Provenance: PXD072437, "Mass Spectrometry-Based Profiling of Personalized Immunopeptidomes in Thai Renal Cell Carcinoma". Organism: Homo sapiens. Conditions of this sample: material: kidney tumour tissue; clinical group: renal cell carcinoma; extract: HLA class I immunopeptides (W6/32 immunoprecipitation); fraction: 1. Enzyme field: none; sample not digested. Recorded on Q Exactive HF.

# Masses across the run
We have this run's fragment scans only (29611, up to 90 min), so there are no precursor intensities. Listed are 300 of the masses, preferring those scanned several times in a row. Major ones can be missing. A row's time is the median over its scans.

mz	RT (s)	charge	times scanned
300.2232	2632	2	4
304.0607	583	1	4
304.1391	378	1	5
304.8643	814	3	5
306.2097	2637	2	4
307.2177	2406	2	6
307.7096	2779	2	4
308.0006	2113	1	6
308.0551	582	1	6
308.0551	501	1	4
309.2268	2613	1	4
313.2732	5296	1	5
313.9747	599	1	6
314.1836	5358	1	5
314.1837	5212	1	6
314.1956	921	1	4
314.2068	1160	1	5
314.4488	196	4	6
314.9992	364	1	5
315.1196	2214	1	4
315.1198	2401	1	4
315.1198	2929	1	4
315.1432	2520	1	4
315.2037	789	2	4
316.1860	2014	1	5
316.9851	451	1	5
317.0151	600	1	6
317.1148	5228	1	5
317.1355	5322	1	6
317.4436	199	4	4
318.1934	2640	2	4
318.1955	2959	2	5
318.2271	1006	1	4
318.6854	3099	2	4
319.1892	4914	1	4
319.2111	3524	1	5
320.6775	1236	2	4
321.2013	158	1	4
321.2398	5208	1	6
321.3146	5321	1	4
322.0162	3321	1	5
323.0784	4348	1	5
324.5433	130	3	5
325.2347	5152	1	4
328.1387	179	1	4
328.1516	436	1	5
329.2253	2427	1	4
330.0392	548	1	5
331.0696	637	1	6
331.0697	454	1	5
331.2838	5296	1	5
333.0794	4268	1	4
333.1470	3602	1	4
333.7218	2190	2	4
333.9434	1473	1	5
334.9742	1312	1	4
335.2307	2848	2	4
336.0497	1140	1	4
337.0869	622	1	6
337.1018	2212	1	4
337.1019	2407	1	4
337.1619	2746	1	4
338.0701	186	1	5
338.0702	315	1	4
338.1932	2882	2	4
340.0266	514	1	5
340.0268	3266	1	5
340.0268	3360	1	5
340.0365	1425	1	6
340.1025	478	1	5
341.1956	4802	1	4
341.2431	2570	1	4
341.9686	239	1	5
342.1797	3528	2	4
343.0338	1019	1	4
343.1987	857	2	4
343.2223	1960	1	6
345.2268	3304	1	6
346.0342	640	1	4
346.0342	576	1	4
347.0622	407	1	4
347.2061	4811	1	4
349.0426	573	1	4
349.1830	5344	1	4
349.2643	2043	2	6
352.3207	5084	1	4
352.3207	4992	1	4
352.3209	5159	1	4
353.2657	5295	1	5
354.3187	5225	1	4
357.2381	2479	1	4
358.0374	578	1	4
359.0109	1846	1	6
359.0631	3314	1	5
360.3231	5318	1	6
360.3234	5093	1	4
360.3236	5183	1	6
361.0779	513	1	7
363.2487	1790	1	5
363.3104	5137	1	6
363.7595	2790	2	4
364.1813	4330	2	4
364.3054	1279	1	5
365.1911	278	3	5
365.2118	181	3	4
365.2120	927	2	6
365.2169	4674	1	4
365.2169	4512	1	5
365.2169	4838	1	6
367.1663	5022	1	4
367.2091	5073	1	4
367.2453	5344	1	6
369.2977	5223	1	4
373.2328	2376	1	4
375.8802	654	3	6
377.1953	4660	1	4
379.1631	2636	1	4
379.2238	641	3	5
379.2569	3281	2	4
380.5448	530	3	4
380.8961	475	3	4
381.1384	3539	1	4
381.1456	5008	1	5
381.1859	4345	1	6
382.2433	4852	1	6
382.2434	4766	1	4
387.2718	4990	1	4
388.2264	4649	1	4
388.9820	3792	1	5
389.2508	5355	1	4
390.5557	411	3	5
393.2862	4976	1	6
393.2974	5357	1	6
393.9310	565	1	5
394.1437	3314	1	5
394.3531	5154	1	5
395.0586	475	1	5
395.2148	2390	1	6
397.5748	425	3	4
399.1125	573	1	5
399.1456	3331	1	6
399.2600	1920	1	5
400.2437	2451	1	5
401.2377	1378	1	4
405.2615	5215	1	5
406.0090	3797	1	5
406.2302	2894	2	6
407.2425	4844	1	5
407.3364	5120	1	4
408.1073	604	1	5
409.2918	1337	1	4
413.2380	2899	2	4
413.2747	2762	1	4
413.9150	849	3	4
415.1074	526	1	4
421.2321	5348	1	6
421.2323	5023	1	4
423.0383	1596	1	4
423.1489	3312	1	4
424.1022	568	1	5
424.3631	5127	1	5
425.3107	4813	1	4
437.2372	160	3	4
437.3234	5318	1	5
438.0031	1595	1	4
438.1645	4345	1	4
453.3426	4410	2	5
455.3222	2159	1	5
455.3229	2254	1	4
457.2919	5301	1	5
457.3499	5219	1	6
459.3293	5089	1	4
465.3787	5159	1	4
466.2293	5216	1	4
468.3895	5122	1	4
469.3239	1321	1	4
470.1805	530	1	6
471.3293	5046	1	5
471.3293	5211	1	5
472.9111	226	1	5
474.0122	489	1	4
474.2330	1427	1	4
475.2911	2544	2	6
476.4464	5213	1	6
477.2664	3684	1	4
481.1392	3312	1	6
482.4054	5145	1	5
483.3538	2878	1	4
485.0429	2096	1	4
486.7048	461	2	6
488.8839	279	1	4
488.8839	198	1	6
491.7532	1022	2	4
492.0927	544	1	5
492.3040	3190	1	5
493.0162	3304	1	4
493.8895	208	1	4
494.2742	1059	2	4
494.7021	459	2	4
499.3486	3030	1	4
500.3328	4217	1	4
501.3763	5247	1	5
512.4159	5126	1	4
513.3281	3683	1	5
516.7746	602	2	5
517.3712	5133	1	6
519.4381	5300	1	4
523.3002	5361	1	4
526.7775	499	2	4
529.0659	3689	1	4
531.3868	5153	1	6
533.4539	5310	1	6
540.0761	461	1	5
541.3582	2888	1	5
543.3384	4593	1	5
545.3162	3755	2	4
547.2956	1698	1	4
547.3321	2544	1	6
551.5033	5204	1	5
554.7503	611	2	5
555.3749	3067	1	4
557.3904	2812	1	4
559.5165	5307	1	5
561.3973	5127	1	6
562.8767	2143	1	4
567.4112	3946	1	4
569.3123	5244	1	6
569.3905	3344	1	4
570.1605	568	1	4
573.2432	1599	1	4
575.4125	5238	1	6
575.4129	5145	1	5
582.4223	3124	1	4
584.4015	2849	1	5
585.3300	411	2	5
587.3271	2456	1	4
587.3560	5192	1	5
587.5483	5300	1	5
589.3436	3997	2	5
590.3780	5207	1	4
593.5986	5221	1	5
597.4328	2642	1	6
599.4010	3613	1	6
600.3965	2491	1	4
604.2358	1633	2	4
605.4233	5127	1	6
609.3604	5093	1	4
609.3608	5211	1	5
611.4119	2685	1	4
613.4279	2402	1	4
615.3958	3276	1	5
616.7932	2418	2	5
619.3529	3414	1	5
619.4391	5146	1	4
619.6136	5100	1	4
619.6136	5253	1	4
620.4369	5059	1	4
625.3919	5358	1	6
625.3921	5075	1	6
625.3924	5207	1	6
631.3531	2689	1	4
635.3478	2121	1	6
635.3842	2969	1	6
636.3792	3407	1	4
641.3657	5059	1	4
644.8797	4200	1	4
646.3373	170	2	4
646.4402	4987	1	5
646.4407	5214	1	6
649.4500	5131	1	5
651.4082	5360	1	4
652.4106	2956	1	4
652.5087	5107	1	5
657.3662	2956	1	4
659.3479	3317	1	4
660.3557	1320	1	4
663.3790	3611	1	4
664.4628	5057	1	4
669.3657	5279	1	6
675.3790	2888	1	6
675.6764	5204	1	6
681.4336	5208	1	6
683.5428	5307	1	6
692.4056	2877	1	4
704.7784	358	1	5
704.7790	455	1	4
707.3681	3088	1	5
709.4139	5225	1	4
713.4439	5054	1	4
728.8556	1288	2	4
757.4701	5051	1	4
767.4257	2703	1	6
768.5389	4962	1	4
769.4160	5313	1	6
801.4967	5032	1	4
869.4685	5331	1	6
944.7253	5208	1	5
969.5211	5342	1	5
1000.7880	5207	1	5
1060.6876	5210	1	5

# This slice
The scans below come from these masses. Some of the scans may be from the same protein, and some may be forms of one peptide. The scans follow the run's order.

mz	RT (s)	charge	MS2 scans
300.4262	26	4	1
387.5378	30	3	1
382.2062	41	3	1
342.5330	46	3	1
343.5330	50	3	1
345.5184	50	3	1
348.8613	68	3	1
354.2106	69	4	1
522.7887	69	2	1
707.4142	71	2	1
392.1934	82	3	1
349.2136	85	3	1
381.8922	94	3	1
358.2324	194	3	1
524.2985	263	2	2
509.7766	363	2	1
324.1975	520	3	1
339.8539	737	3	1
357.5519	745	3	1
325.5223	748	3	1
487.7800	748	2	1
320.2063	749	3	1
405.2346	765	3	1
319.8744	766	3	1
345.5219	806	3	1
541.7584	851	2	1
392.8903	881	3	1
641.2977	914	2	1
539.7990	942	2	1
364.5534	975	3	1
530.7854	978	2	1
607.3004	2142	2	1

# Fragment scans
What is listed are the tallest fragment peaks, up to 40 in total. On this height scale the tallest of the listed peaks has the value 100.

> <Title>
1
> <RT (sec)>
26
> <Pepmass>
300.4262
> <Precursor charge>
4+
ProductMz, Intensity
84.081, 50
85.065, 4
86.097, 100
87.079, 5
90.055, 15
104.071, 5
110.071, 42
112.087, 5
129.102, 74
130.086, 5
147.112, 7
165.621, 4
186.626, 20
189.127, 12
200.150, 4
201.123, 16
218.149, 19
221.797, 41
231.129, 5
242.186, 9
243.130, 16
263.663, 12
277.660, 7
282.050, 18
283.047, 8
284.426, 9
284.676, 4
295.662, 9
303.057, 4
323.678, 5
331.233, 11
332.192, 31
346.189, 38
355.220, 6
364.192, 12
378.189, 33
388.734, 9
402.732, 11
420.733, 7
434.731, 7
Fragment annotation: 90.06: y(1); 218.15: y(2); 331.23: y(3); 378.19: b(6)^2; 434.73: b(7)^2; 201.12: y(2)-NH3; 284.43: precursor-CH4SO^4; 84.08: immonium K-NH3; 86.10: immonium L/I; 110.07: immonium H; 112.09: immonium R-NH3; 284.68: precursor-CH4SO^4 isotope
Putative peptide: RRSM(+15.99)AHILKA
Confidence: fairly high
Source protein: Serine/threonine-protein kinase PLK2 (PLK2, Q9NYY3)

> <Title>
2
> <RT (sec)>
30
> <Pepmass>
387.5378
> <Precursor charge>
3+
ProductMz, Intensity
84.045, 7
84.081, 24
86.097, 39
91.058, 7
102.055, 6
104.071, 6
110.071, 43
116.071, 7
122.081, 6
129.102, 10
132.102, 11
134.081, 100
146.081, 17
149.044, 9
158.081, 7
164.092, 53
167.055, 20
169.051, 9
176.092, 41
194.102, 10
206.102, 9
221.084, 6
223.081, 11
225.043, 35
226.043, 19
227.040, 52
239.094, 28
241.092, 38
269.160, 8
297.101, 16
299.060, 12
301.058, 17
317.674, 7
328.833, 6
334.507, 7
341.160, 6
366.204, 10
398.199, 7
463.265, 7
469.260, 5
Fragment annotation: 132.10: y(1); 269.16: y(2); 463.27: y(4); 398.20: b(6)^2; 341.16: b(5)-NH3^2; 366.20: precursor-CH4SO^3; 84.05: immonium E-H2O; 84.08: immonium K-NH3; 86.10: immonium L/I; 102.06: immonium E; 110.07: immonium H
Putative peptide: KRHEM(+15.99)PPHI
Confidence: fairly high
Source protein: Myosin-9 (MYH9, P35579) (or a close relative)

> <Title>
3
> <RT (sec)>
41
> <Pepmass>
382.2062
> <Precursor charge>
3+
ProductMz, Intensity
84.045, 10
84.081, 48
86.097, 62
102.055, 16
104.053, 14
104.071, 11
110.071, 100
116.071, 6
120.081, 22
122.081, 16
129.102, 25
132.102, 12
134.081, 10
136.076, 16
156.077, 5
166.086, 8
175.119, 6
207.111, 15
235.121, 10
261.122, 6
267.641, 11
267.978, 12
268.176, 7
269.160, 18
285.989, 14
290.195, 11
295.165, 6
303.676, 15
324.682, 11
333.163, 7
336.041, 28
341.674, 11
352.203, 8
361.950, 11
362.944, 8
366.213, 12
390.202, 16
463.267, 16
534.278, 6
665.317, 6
Relative to scan 2, this peptide measures about 15.99 Da lighter. Shared peaks include that scan's y(1), y(2) and y(4). Moved by the same mass, divided by the ion's charge: that scan's b(6)^2 to 390.20.
Fragment annotation: 132.10: y(1); 269.16: y(2); 366.21: y(3); 463.27: y(4); 341.67: b(5)^2; 390.20: b(6)^2; 268.18: b(2)-NH3; 534.28: b(4)-NH3; 267.64: b(4)-NH3^2; 665.32: b(5)-NH3; 333.16: b(5)-NH3^2; 235.12: PH internal; 84.05: immonium E-H2O; 84.08: immonium K-NH3; 86.10: immonium L/I; 102.06: immonium E; 104.05: immonium M; 110.07: immonium H
Putative peptide: KRHEMPPHI
Confidence: high
Source protein: Myosin-9 (MYH9, P35579) (or a close relative)

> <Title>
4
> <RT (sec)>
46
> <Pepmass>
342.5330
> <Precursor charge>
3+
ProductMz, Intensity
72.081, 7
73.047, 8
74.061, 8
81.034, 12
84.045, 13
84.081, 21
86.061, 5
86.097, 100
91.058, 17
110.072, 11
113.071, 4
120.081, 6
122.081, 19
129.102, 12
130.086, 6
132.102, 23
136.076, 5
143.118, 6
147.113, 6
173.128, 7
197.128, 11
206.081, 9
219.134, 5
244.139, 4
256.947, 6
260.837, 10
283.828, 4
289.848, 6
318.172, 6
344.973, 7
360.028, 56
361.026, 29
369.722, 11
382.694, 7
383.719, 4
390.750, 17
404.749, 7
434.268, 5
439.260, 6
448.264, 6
Fragment annotation: 132.10: y(1); 244.14: b(2); 383.72: b(7)^2; 318.17: b(6)-H2O^2; 84.05: immonium Q-NH3; 84.08: immonium K-NH3; 86.10: immonium L/I; 110.07: immonium H
Putative peptide: SRHSKGLQI
Confidence: fairly high
Source protein: Potassium voltage-gated channel subfamily A member 10 (KCNA10, Q16322) (or a close relative)

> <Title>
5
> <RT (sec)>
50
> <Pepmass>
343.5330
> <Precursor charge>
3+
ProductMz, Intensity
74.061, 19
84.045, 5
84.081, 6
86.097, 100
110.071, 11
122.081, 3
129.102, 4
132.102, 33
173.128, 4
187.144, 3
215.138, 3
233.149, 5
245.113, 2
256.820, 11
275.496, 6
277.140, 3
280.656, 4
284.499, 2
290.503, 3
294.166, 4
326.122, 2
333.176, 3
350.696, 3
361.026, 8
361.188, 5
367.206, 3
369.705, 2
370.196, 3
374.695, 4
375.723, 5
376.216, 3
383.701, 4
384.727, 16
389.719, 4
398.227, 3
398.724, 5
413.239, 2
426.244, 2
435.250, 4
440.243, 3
Fragment annotation: 132.10: y(1); 233.15: y(2); 294.17: b(2); 398.72: b(7)^2; 215.14: y(2)-H2O; 277.14: b(2)-NH3; 333.18: b(6)-H2O^2; 389.72: b(7)-H2O^2; 440.24: b(8)-H2O^2; 74.06: immonium T; 84.08: immonium K-NH3; 86.10: immonium L/I; 110.07: immonium H
Putative peptide: HRSKSSLTL
Confidence: fairly high
Source protein: Fibronectin type III domain-containing protein 3B (FNDC3B, Q53EP0)

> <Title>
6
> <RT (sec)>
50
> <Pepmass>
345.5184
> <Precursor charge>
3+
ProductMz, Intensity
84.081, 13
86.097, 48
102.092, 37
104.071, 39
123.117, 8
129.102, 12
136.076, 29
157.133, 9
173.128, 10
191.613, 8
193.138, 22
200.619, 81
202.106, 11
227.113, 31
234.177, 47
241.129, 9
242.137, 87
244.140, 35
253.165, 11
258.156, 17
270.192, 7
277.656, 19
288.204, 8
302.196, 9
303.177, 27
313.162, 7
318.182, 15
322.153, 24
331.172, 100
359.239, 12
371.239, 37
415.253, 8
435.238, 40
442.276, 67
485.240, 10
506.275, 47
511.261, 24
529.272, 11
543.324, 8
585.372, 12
Fragment annotation: 322.15: y(2); 435.24: y(3); 506.28: y(4); 244.14: b(2); 331.17: b(3); 529.27: b(5); 258.16: y(2)-CH4SO; 371.24: y(3)-CH4SO; 442.28: y(4)-CH4SO; 543.32: y(5)-CH4SO; 227.11: b(2)-NH3; 313.16: b(3)-H2O; 511.26: b(5)-H2O; 303.18: a(3); 86.10: immonium L/I
Putative peptide: SRSPTALRM(+15.99)
Confidence: high
Source protein: Very long chain fatty acid elongase 7 (ELOVL7, A1L3X0)

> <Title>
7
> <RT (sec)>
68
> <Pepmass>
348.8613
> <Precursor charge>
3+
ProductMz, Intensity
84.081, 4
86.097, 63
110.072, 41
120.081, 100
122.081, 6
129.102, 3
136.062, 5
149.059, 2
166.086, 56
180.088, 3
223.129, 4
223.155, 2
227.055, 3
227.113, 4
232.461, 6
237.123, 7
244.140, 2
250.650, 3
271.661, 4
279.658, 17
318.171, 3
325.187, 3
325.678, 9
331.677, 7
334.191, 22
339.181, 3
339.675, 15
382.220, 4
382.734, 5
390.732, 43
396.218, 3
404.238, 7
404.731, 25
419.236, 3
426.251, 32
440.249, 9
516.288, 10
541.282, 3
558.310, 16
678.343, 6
Fragment annotation: 166.09: y(1); 237.12: y(2); 244.14: b(2); 558.31: b(5); 279.66: b(5)^2; 404.73: b(7)^2; 440.25: b(8)^2; 227.11: b(2)-NH3; 541.28: b(5)-NH3; 678.34: b(6)-NH3; 339.18: b(6)-H2O^2; 339.68: b(6)-NH3^2; 396.22: b(7)-NH3^2; 86.10: immonium L/I; 110.07: immonium H; 120.08: immonium F
Putative peptide: SRTGRHLAF
Confidence: high
Source protein: WD repeat-containing protein 46 (WDR46, O15213)

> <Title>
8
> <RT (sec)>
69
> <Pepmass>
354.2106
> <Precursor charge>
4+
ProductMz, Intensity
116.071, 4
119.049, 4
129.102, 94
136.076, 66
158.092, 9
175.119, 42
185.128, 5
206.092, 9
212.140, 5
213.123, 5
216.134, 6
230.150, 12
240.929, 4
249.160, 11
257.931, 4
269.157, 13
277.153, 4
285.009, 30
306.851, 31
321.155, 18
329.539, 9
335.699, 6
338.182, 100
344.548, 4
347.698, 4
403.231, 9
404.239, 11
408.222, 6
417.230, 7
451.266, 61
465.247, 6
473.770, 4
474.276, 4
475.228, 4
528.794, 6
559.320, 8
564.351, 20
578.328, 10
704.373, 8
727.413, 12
Fragment annotation: 175.12: y(1); 338.18: y(2); 451.27: y(3); 564.35: y(4); 727.41: y(5); 528.79: y(9)^2; 230.15: b(2); 559.32: b(6); 158.09: y(1)-NH3; 321.16: y(2)-NH3; 212.14: b(2)-H2O; 213.12: b(2)-NH3; 335.70: b(7)-NH3^2; 417.23: b(8)-NH3^2; 473.77: b(9)-NH3^2; 216.13: SK internal; 249.16: YL-CO internal; 277.15: YL internal; 136.08: immonium Y; 474.28: b(9)-NH3^2 isotope
Putative peptide: KTKGGSKYLIYR
Confidence: high
Source protein: Neutrophil cytosol factor 4 (NCF4, Q15080)

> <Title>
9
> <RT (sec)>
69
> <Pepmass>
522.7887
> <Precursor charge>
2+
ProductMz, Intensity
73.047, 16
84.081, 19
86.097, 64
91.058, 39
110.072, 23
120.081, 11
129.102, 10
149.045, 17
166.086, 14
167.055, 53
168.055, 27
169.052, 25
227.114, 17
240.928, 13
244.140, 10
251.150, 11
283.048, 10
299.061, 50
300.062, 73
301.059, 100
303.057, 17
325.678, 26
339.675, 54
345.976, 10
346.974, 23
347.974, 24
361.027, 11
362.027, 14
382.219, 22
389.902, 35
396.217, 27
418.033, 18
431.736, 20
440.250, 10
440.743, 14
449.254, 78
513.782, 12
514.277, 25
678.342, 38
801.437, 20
The same neutral mass as scan 7, in a different charge state and at about the same time. Recurring here: that scan's b(2), b(8)^2 and y(1).
Fragment annotation: 166.09: y(1); 801.44: y(7); 244.14: b(2); 440.25: b(8)^2; 227.11: b(2)-NH3; 678.34: b(6)-NH3; 339.68: b(6)-NH3^2; 396.22: b(7)-NH3^2; 431.74: b(8)-NH3^2; 513.78: precursor-H2O^2; 514.28: precursor-NH3^2; 86.10: immonium L/I; 110.07: immonium H; 120.08: immonium F
Putative peptide: SRTGRHLAF
Confidence: fairly high
Source protein: WD repeat-containing protein 46 (WDR46, O15213)

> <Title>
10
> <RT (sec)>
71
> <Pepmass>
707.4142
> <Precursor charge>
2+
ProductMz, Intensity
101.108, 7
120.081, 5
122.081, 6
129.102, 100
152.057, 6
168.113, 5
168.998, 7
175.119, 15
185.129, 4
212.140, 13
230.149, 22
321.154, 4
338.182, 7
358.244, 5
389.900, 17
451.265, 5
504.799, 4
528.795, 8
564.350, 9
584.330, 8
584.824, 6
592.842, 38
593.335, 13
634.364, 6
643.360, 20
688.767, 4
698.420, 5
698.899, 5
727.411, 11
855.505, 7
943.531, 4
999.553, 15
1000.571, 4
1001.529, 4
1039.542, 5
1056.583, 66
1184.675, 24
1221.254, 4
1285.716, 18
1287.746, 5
The same neutral mass as scan 8, in a different charge state and at about the same time. Shared peaks include scan 8's b(2), y(1), y(2), y(3), y(4), y(5) and y(9)^2.
Fragment annotation: 175.12: y(1); 338.18: y(2); 451.27: y(3); 564.35: y(4); 727.41: y(5); 855.51: y(6); 999.55: y(8); 1056.58: y(9); 528.80: y(9)^2; 1184.68: y(10); 592.84: y(10)^2; 1285.72: y(11); 643.36: y(11)^2; 230.15: b(2); 358.24: b(3); 321.15: y(2)-NH3; 584.33: y(10)-NH3^2; 634.36: y(11)-H2O^2; 212.14: b(2)-H2O; 101.11: a(1); 698.90: precursor-NH3^2
Putative peptide: KTKGGSKYLIYR
Confidence: high
Source protein: Neutrophil cytosol factor 4 (NCF4, Q15080)

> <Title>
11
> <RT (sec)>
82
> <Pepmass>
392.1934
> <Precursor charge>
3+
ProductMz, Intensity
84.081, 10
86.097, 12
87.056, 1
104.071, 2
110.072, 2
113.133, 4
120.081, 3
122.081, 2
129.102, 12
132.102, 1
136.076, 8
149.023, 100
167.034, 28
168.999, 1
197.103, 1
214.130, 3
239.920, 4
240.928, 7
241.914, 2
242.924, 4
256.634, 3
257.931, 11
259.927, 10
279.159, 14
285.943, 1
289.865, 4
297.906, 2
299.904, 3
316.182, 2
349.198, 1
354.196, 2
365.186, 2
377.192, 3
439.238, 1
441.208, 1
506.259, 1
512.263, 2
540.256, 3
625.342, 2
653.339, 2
Fragment annotation: 214.13: b(2); 377.19: b(3); 540.26: b(4); 653.34: b(5); 197.10: b(2)-NH3; 439.24: b(7)-H2O^2; 349.20: a(3); 512.26: a(4); 625.34: a(5); 84.08: immonium K-NH3; 86.10: immonium L/I; 87.06: immonium N; 136.08: immonium Y
Putative peptide: GRYYLKNNM(+15.99)
Confidence: fairly high
Source protein: Rap guanine nucleotide exchange factor 2 (RAPGEF2, Q9Y4G8) (or a close relative)

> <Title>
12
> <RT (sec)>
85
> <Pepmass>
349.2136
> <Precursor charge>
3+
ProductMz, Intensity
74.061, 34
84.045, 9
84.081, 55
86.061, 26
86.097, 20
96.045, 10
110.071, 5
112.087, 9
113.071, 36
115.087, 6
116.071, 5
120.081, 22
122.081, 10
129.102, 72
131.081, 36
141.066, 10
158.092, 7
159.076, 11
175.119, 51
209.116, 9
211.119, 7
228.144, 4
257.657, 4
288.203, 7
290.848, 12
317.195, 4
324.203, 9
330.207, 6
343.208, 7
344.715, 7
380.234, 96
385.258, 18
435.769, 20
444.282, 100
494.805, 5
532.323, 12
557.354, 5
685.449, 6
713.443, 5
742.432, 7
Fragment annotation: 175.12: y(1); 288.20: y(2); 385.26: y(3); 532.32: y(4); 344.72: y(5)^2; 380.23: y(6)^2; 444.28: y(7)^2; 494.81: y(8)^2; 330.21: y(8)^3; 159.08: b(2); 257.66: b(5)^2; 158.09: y(1)-NH3; 742.43: y(6)-NH3; 435.77: y(7)-NH3^2; 141.07: b(2)-H2O; 131.08: a(2); 343.21: precursor-H2O^3; 228.14: AR internal; 74.06: immonium T; 84.08: immonium K-NH3; 86.10: immonium L/I; 112.09: immonium R-NH3; 120.08: immonium F
Putative peptide: GTKARFPLR
Confidence: high
Source protein: Protein-glutamine gamma-glutamyltransferase 2 (TGM2, P21980)

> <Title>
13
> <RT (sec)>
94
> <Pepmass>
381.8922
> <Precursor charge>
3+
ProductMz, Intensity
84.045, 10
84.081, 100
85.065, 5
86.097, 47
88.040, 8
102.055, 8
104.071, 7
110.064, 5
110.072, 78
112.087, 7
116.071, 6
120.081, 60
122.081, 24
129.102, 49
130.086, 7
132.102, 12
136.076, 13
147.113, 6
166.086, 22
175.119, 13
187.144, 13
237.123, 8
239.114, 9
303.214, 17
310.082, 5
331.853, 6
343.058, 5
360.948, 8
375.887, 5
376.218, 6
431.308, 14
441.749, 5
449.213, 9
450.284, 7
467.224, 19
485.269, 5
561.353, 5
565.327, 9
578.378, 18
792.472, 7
Fragment annotation: 147.11: y(1); 303.21: y(2); 431.31: y(3); 578.38: y(4); 792.47: y(6); 239.11: b(2); 467.22: b(4); 129.10: y(1)-H2O; 130.09: y(1)-NH3; 561.35: y(4)-NH3; 449.21: b(4)-H2O; 375.89: precursor-H2O^3; 376.22: precursor-NH3^3; 84.08: immonium K-NH3; 86.10: immonium L/I; 88.04: immonium D; 110.07: immonium H; 112.09: immonium R-NH3; 120.08: immonium F
Putative peptide: HTLDVFKRK
Confidence: high
Source protein: DNA topoisomerase 3-beta-1 (TOP3B, O95985)

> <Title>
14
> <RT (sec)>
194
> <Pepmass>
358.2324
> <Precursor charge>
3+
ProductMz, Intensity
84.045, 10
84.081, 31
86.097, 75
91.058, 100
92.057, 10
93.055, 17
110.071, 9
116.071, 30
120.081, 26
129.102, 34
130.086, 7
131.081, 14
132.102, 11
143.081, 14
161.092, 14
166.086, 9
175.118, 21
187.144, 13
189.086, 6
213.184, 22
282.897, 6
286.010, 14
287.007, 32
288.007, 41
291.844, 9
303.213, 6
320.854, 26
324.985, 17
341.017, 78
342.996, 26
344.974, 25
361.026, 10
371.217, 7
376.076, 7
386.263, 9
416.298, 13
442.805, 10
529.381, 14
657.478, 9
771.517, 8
Fragment annotation: 175.12: y(1); 303.21: y(2); 416.30: y(3); 529.38: y(4); 657.48: y(5); 771.52: y(6); 386.26: y(6)^2; 442.81: y(7)^2; 189.09: b(2); 161.09: a(2); 84.08: immonium K-NH3; 86.10: immonium L/I
Putative peptide: STLNKLIKR
Confidence: high
Source protein: Protein OS-9 (OS9, Q13438)

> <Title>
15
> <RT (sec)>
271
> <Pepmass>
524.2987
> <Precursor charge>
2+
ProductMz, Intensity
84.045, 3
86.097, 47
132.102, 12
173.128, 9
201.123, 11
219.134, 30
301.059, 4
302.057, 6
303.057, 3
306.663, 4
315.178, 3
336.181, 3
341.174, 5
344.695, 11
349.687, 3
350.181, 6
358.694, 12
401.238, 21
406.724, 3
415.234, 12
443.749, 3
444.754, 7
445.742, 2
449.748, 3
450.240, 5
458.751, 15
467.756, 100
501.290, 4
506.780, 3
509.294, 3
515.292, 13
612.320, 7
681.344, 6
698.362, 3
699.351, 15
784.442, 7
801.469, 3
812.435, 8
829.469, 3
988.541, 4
Fragment annotation: 132.10: y(1); 219.13: y(2); 501.29: b(4); 315.18: b(5)^2; 358.69: b(6)^2; 829.47: b(7); 415.23: b(7)^2; 458.75: b(8)^2; 201.12: y(2)-H2O; 401.24: y(4)-H2O; 612.32: b(5)-NH3; 306.66: b(5)-NH3^2; 698.36: b(6)-H2O; 699.35: b(6)-NH3; 349.69: b(6)-H2O^2; 350.18: b(6)-NH3^2; 812.44: b(7)-NH3; 406.72: b(7)-NH3^2; 449.75: b(8)-H2O^2; 450.24: b(8)-NH3^2; 801.47: a(7); 515.29: precursor-H2O^2; 84.05: immonium Q-NH3; 86.10: immonium L/I
Putative peptide: RRSTQSLSL
Confidence: high
Source protein: Uncharacterized protein C11orf96 (C11orf96, Q7Z7L8)

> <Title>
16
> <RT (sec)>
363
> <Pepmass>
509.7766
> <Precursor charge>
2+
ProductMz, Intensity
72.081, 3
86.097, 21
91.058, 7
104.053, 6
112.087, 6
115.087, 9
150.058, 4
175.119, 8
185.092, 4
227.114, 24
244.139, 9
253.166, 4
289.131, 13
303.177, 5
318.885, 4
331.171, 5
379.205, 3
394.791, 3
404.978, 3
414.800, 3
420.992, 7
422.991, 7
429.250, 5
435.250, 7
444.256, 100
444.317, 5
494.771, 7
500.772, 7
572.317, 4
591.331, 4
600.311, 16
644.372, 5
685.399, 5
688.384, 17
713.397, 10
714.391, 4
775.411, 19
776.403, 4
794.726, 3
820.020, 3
Fragment annotation: 150.06: y(1); 591.33: y(5); 688.38: y(6); 775.41: y(7); 244.14: b(2); 331.17: b(3); 600.31: b(6); 713.40: b(7); 435.25: b(8)^2; 289.13: y(2)-NH3; 379.21: y(7)-H2O^2; 227.11: b(2)-NH3; 303.18: a(3); 572.32: a(6); 685.40: a(7); 500.77: precursor-H2O^2; 185.09: SP internal; 86.10: immonium L/I; 104.05: immonium M; 112.09: immonium R-NH3
Putative peptide: SRSPTALRM
Confidence: high
Source protein: Very long chain fatty acid elongase 7 (ELOVL7, A1L3X0)

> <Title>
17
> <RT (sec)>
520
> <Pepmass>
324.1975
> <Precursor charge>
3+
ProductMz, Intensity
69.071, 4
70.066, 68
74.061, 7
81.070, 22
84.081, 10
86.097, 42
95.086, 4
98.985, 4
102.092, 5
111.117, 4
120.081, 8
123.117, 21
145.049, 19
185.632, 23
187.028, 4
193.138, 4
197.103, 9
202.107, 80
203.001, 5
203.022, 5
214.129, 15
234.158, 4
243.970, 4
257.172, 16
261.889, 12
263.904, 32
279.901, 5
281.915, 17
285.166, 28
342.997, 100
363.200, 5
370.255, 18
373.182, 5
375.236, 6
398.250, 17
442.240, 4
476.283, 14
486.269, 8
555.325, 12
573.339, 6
Fragment annotation: 375.24: y(3); 476.28: y(4); 573.34: y(5); 214.13: b(2); 285.17: b(3); 398.25: b(4); 555.33: y(5)-H2O; 197.10: b(2)-NH3; 257.17: a(3); 370.26: a(4); 442.24: PTSR internal; 70.07: immonium P; 74.06: immonium T; 86.10: immonium L/I
Putative peptide: GRALPTSRL
Confidence: high
Source protein: Sterol regulatory element-binding protein 2 (SREBF2, Q12772)

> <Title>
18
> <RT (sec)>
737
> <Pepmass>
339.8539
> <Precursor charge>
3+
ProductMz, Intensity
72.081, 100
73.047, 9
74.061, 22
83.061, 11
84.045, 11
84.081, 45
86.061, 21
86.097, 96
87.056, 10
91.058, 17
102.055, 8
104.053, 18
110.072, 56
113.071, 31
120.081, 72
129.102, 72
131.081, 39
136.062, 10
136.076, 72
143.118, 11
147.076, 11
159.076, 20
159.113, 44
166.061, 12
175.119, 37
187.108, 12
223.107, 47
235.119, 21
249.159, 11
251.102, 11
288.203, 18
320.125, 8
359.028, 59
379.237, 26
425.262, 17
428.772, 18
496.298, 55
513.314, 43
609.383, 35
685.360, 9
Fragment annotation: 175.12: y(1); 288.20: y(2); 425.26: y(3); 496.30: y(4); 609.38: y(5); 159.08: b(2); 131.08: a(2); 86.10: immonium L/I; 110.07: immonium H; 136.08: immonium Y
Putative peptide: ASSYIAHLR
Confidence: high
Source protein: Transcription factor 21 (TCF21, O43680) (or a close relative)

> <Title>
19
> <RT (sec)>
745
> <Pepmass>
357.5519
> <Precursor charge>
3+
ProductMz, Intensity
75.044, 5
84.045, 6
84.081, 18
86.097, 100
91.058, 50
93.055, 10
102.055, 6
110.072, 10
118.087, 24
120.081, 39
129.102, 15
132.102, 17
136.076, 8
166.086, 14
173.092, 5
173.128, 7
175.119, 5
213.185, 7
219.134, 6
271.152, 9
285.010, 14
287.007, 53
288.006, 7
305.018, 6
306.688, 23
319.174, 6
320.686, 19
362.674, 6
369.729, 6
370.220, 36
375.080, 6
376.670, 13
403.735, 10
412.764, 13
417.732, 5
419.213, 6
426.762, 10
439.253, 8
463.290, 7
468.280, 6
Fragment annotation: 118.09: y(1); 219.13: y(2); 271.15: b(4)^2; 320.69: b(5)^2; 370.22: b(6)^2; 426.76: b(7)^2; 468.28: b(8)-H2O^2; 86.10: immonium L/I
Putative peptide: RRNNVVITV
Confidence: high
Source protein: CD109 antigen (CD109, Q6YHK3)

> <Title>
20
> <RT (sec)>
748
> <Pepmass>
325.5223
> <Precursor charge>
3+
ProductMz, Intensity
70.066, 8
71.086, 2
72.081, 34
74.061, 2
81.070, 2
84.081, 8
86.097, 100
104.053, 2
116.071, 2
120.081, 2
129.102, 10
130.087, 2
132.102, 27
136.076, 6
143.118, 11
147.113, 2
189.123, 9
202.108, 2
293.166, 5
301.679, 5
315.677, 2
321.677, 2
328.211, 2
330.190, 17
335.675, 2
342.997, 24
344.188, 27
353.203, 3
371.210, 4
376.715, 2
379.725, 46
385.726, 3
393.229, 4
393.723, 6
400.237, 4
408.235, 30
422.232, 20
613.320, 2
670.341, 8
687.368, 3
Fragment annotation: 132.10: y(1); 189.12: y(2); 315.68: b(5)^2; 687.37: b(6); 344.19: b(6)^2; 393.72: b(7)^2; 422.23: b(8)^2; 353.20: b(3)-NH3; 613.32: b(5)-NH3; 670.34: b(6)-NH3; 335.68: b(6)-NH3^2; 70.07: immonium P; 72.08: immonium V; 86.10: immonium L/I; 136.08: immonium Y
Putative peptide: GRRPYGVGL
Confidence: high
Source protein: Proteasome subunit alpha type-1 (PSMA1, P25786)

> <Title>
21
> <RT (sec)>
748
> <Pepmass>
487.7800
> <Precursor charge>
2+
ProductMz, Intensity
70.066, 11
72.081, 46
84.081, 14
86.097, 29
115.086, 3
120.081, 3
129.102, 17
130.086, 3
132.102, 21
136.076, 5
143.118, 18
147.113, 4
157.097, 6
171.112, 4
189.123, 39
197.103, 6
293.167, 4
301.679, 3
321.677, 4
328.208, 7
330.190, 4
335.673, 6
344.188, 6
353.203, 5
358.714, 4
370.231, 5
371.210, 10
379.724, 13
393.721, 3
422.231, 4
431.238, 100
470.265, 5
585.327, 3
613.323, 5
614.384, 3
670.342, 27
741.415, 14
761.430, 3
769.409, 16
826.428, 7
The same neutral mass as scan 20, in a different charge state and at about the same time. Shared peaks include scan 20's b(6)^2, b(7)^2, b(8)^2, y(1) and y(2).
Fragment annotation: 132.10: y(1); 189.12: y(2); 761.43: y(7); 370.23: b(3); 344.19: b(6)^2; 393.72: b(7)^2; 422.23: b(8)^2; 171.11: y(2)-H2O; 197.10: b(2)-NH3; 353.20: b(3)-NH3; 613.32: b(5)-NH3; 670.34: b(6)-NH3; 335.67: b(6)-NH3^2; 769.41: b(7)-NH3; 826.43: b(8)-NH3; 129.10: GV-CO internal; 157.10: GV internal; 70.07: immonium P; 72.08: immonium V; 86.10: immonium L/I; 136.08: immonium Y
Putative peptide: GRRPYGVGL
Confidence: high
Source protein: Proteasome subunit alpha type-1 (PSMA1, P25786)

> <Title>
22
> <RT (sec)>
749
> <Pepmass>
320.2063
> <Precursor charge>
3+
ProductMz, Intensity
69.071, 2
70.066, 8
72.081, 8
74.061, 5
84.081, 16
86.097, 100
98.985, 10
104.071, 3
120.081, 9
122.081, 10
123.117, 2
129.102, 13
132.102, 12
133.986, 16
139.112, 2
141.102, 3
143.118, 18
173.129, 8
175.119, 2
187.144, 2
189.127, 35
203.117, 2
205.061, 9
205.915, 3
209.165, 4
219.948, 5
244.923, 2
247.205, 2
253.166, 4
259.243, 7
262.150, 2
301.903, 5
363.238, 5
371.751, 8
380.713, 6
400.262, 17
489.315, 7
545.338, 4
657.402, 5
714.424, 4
Fragment annotation: 175.12: y(1); 262.15: y(2); 545.34: y(5); 72.08: immonium V; 74.06: immonium T; 84.08: immonium K-NH3; 86.10: immonium L/I
Putative peptide: ATIKALVSR
Confidence: medium
Source protein: Prostaglandin E2 receptor EP3 subtype (PTGER3, P43115), if the peptide is right

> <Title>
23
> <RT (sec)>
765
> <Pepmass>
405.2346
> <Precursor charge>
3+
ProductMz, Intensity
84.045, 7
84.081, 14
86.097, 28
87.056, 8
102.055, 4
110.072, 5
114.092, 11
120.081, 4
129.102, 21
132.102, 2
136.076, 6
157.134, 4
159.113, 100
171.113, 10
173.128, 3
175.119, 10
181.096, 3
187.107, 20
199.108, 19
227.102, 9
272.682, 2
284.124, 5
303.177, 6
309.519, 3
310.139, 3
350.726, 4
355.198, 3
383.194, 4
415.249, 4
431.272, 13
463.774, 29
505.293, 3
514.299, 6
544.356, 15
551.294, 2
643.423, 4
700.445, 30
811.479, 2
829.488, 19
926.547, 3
Fragment annotation: 175.12: y(1); 303.18: y(2); 431.27: y(3); 544.36: y(4); 272.68: y(4)^2; 643.42: y(5); 700.45: y(6); 350.73: y(6)^2; 829.49: y(7); 415.25: y(7)^2; 926.55: y(8); 463.77: y(8)^2; 309.52: y(8)^3; 514.30: y(9)^2; 187.11: b(2); 811.48: y(7)-H2O; 505.29: y(9)-H2O^2; 159.11: a(2); 171.11: TP-CO internal; 181.10: TP-H2O internal; 199.11: TP internal; 227.10: PE internal; 284.12: PEG internal; 383.19: PEGV internal; 84.05: immonium E-H2O; 84.08: immonium K-NH3; 86.10: immonium L/I; 102.06: immonium E
Putative peptide: SVTPEGVIKQR
Confidence: high
Source protein: Rap guanine nucleotide exchange factor 2 (RAPGEF2, Q9Y4G8) (or a close relative)

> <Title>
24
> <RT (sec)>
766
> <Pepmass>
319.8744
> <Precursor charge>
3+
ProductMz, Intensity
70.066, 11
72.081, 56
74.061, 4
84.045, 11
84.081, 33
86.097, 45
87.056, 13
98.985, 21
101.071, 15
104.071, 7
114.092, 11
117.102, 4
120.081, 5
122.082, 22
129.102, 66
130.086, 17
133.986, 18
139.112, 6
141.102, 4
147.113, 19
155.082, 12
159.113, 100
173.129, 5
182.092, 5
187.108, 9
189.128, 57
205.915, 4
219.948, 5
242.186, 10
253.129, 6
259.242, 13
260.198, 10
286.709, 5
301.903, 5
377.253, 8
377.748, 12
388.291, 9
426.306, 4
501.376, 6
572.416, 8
Fragment annotation: 147.11: y(1); 74.06: y(1)^2; 260.20: y(2); 388.29: y(3); 501.38: y(4); 572.42: y(5); 286.71: y(5)^2; 187.11: b(2); 129.10: y(1)-H2O; 130.09: y(1)-NH3; 242.19: y(2)-H2O; 377.75: y(7)-NH3^2; 159.11: a(2); 426.31: ALKL internal; 72.08: immonium V; 84.05: immonium Q-NH3; 84.08: immonium K-NH3; 86.10: immonium L/I; 101.07: immonium Q
Putative peptide: SVQAALKLK
Confidence: high
Source protein: Chromatin target of PRMT1 protein (CHTOP, Q9Y3Y2)

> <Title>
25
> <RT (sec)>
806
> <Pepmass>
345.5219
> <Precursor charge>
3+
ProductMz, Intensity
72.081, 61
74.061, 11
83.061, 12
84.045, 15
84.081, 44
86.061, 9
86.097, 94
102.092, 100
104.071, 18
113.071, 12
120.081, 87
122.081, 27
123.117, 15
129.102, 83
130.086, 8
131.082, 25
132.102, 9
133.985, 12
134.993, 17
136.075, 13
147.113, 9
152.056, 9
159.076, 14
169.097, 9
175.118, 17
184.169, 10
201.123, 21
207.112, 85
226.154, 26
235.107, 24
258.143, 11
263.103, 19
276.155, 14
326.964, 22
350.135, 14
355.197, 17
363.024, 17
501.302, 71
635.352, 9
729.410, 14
Fragment annotation: 147.11: y(1); 74.06: y(1)^2; 276.16: y(2); 501.30: y(4); 729.41: y(6); 159.08: b(2); 129.10: y(1)-H2O; 130.09: y(1)-NH3; 258.14: y(2)-H2O; 131.08: a(2); 350.14: SFD internal; 355.20: PKE internal; 84.05: immonium E-H2O; 84.08: immonium K-NH3; 86.10: immonium L/I; 120.08: immonium F
Putative peptide: ASFDIPKEK
Confidence: high
Source protein: Rapamycin-insensitive companion of mTOR (RICTOR, Q6R327)

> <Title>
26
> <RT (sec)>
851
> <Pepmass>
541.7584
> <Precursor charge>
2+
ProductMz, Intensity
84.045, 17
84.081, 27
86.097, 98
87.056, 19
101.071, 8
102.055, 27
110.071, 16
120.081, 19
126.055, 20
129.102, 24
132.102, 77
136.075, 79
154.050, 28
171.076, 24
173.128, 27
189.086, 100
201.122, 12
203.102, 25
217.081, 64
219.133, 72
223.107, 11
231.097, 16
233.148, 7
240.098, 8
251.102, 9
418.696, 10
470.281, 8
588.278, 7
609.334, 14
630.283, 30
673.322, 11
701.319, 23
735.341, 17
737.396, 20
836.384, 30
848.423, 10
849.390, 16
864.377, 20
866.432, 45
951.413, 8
Fragment annotation: 132.10: y(1); 219.13: y(2); 609.33: y(5); 737.40: y(6); 866.43: y(7); 217.08: b(2); 630.28: b(5); 701.32: b(6); 864.38: b(7); 951.41: b(8); 201.12: y(2)-H2O; 848.42: y(7)-H2O; 189.09: a(2); 673.32: a(6); 836.38: a(7); 223.11: YS-CO internal; 251.10: YS internal; 84.05: immonium E-H2O; 86.10: immonium L/I; 101.07: immonium Q; 102.06: immonium E; 136.08: immonium Y
Putative peptide: SEEQRAYSL
Confidence: high
Source protein: Rho guanine nucleotide exchange factor 28 (ARHGEF28, Q8N1W1)

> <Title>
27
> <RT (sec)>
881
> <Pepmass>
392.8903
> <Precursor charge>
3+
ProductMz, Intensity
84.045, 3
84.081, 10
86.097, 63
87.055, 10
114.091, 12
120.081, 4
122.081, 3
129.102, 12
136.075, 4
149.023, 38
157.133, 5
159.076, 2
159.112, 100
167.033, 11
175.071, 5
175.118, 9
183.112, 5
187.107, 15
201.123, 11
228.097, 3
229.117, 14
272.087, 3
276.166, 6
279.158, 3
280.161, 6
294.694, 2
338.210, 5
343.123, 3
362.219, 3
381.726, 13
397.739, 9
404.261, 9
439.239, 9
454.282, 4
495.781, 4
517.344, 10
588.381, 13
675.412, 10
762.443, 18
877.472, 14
Fragment annotation: 175.12: y(1); 276.17: y(2); 404.26: y(3); 517.34: y(4); 588.38: y(5); 294.69: y(5)^2; 675.41: y(6); 338.21: y(6)^2; 762.44: y(7); 381.73: y(7)^2; 877.47: y(8); 439.24: y(8)^2; 495.78: y(9)^2; 187.11: b(2); 159.11: a(2); 159.08: SA internal; 175.07: SS internal; 201.12: LD-CO internal; 229.12: LD internal; 84.08: immonium K-NH3; 86.10: immonium L/I
Putative peptide: SVLDSSALKTR
Confidence: high
Source protein: Uncharacterized protein KIAA1671 (KIAA1671, Q9BY89)

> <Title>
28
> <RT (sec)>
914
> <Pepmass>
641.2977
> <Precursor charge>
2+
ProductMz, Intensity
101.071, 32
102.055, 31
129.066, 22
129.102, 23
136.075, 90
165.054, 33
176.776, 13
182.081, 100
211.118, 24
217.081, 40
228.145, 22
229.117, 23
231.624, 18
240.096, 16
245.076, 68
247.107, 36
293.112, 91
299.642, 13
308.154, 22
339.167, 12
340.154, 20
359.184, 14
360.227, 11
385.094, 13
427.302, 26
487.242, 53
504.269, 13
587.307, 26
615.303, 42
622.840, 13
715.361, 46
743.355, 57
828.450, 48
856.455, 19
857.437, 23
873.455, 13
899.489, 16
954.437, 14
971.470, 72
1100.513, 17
Fragment annotation: 182.08: y(1); 228.15: b(2); 359.18: b(3); 487.24: b(4); 615.30: b(5); 308.15: b(5)^2; 743.36: b(6); 856.46: b(7); 971.47: b(8); 1100.51: b(9); 293.11: y(2)-H2O; 211.12: b(2)-NH3; 299.64: b(5)-NH3^2; 954.44: b(8)-NH3; 587.31: a(5); 715.36: a(6); 828.45: a(7); 217.08: DE-CO internal; 229.12: LD internal; 245.08: DE internal; 101.07: immonium Q; 102.06: immonium E; 136.08: immonium Y
Putative peptide: ARMQQQLDEY
Confidence: high
Source protein: Prelamin-A/C (LMNA, P02545)

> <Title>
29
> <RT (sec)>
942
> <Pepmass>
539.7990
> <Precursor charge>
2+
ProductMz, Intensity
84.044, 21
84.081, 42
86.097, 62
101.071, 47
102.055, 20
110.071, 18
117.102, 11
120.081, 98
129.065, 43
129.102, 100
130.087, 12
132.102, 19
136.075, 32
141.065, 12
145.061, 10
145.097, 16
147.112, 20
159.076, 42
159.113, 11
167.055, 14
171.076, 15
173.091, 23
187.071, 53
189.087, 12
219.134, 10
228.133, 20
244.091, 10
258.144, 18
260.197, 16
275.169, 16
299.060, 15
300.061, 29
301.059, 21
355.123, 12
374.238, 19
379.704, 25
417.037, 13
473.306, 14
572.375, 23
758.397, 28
Fragment annotation: 147.11: y(1); 275.17: y(2); 374.24: y(3); 473.31: y(4); 572.38: y(5); 129.07: b(2); 129.10: y(1)-H2O; 130.09: y(1)-NH3; 258.14: y(2)-NH3; 101.07: a(2); 84.04: immonium Q-NH3; 84.08: immonium K-NH3; 120.08: immonium F
Putative peptide: GASGSFVVVQK
Confidence: high
Source protein: Heterochromatin protein 1-binding protein 3 (HP1BP3, Q5SSJ5)

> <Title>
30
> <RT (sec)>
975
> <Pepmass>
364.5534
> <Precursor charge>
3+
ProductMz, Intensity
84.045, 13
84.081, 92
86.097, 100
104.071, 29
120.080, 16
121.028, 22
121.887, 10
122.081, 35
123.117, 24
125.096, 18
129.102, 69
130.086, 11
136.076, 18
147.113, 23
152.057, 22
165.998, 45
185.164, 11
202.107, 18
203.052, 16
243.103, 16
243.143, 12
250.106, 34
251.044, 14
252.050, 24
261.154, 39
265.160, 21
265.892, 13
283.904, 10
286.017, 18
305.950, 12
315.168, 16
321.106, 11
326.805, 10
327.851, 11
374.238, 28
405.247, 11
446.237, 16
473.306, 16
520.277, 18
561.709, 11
Fragment annotation: 147.11: y(1); 261.15: y(2); 374.24: y(3); 473.31: y(4); 405.25: b(3); 520.28: b(4); 129.10: y(1)-H2O; 130.09: y(1)-NH3; 243.14: y(2)-H2O; 84.08: immonium K-NH3; 86.10: immonium L/I; 136.08: immonium Y
Putative peptide: KYIDVVINK
Confidence: high
Source protein: KH domain-containing, RNA-binding, signal transduction-associated protein 3 (KHDRBS3, O75525)

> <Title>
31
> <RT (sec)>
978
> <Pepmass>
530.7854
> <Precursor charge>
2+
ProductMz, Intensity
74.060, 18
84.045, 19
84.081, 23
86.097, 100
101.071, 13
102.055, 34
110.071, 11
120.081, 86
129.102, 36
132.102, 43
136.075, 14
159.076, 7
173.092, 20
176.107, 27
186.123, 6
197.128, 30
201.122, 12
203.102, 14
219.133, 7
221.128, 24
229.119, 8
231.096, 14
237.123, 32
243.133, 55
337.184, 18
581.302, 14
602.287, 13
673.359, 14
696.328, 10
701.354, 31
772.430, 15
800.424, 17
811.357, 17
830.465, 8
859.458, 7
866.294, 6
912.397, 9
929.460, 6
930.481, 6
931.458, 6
Fragment annotation: 132.10: y(1); 830.47: y(7); 231.10: b(2); 602.29: b(5); 701.35: b(6); 800.42: b(7); 929.46: b(8); 243.13: y(2)-H2O; 74.06: a(1); 203.10: a(2); 673.36: a(6); 772.43: a(7); 84.05: immonium E-H2O; 86.10: immonium L/I; 101.07: immonium Q; 102.06: immonium E
Putative peptide: TESRQVVEL
Confidence: high
Source protein: Citron Rho-interacting kinase (CIT, O14578)

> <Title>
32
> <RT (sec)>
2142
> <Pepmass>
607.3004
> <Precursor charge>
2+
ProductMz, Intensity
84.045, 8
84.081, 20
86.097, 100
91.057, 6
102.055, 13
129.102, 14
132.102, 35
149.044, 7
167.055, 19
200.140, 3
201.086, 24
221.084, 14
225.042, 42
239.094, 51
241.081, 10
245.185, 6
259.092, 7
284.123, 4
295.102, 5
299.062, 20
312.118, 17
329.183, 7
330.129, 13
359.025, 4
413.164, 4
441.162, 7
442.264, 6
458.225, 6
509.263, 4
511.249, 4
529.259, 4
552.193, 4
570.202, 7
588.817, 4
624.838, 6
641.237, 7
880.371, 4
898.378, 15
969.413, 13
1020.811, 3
Fragment annotation: 132.10: y(1); 245.19: y(2); 241.08: b(2); 312.12: b(3); 441.16: b(4); 570.20: b(5); 641.24: b(6); 898.38: b(8); 969.41: b(9); 552.19: b(5)-H2O; 880.37: b(8)-H2O; 84.05: a(1); 284.12: a(3); 413.16: a(4); 200.14: AK internal; 201.09: EA internal; 259.09: EE internal; 329.18: EAK internal; 330.13: EAE internal; 442.26: KEAL internal; 458.23: EEAK internal; 84.08: immonium K-NH3; 86.10: immonium L/I; 102.06: immonium E
Putative peptide: (-17.03)-QEAEEAKEALL
Confidence: high
Source protein: Moesin (MSN, P26038)

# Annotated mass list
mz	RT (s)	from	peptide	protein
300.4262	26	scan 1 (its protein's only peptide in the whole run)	RRSM(+15.99)AHILKA	PLK2 (rests on one peptide)
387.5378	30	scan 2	KRHEM(+15.99)PPHI	MYH9 (or a close relative)
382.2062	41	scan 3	KRHEMPPHI	MYH9 (or a close relative)
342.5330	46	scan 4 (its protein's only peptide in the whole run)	SRHSKGLQI	KCNA10 (or a close relative) (rests on one peptide)
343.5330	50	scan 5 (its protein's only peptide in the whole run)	HRSKSSLTL	FNDC3B (rests on one peptide)
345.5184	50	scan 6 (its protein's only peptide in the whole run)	SRSPTALRM(+15.99)	ELOVL7 (rests on one peptide)
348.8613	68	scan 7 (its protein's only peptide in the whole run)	SRTGRHLAF	WDR46 (rests on one peptide)
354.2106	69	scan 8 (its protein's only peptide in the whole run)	KTKGGSKYLIYR	NCF4 (rests on one peptide)
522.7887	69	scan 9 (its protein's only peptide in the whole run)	SRTGRHLAF	WDR46 (rests on one peptide)
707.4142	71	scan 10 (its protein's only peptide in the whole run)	KTKGGSKYLIYR	NCF4 (rests on one peptide)
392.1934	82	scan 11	GRYYLKNNM(+15.99)	RAPGEF2 (or a close relative)
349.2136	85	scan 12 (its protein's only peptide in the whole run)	GTKARFPLR	TGM2 (rests on one peptide)
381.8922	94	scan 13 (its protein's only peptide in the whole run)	HTLDVFKRK	TOP3B (rests on one peptide)
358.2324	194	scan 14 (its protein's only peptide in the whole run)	STLNKLIKR	OS9 (rests on one peptide)
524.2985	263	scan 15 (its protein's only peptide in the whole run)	RRSTQSLSL	C11orf96 (rests on one peptide)
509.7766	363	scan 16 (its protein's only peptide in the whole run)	SRSPTALRM	ELOVL7 (rests on one peptide)
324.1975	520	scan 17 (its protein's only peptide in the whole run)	GRALPTSRL	SREBF2 (rests on one peptide)
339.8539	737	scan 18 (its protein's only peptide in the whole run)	ASSYIAHLR	TCF21 (or a close relative) (rests on one peptide)
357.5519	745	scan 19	RRNNVVITV	CD109
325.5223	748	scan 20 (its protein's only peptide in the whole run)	GRRPYGVGL	PSMA1 (rests on one peptide)
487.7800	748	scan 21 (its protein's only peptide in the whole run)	GRRPYGVGL	PSMA1 (rests on one peptide)
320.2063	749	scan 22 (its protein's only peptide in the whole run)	ATIKALVSR (uncertain)	PTGER3, if the peptide is right (rests on one peptide)
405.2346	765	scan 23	SVTPEGVIKQR	RAPGEF2 (or a close relative)
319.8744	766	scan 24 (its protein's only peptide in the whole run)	SVQAALKLK	CHTOP (rests on one peptide)
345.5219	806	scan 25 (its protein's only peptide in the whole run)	ASFDIPKEK	RICTOR (rests on one peptide)
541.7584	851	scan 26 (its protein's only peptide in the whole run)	SEEQRAYSL	ARHGEF28 (rests on one peptide)
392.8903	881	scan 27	SVLDSSALKTR	KIAA1671
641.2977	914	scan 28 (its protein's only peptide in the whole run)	ARMQQQLDEY	LMNA (rests on one peptide)
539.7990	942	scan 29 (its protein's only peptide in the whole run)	GASGSFVVVQK	HP1BP3 (rests on one peptide)
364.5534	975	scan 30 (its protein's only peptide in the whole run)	KYIDVVINK	KHDRBS3 (rests on one peptide)
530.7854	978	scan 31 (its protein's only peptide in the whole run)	TESRQVVEL	CIT (rests on one peptide)
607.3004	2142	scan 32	(-17.03)-QEAEEAKEALL	MSN

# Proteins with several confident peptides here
- Scans 11 and 23: 2 peptides of Rap guanine nucleotide exchange factor 2 (RAPGEF2, Q9Y4G8). These scans cover residues 656-666 and 683-691 of its 1499 residues. Each could also come from a close relative.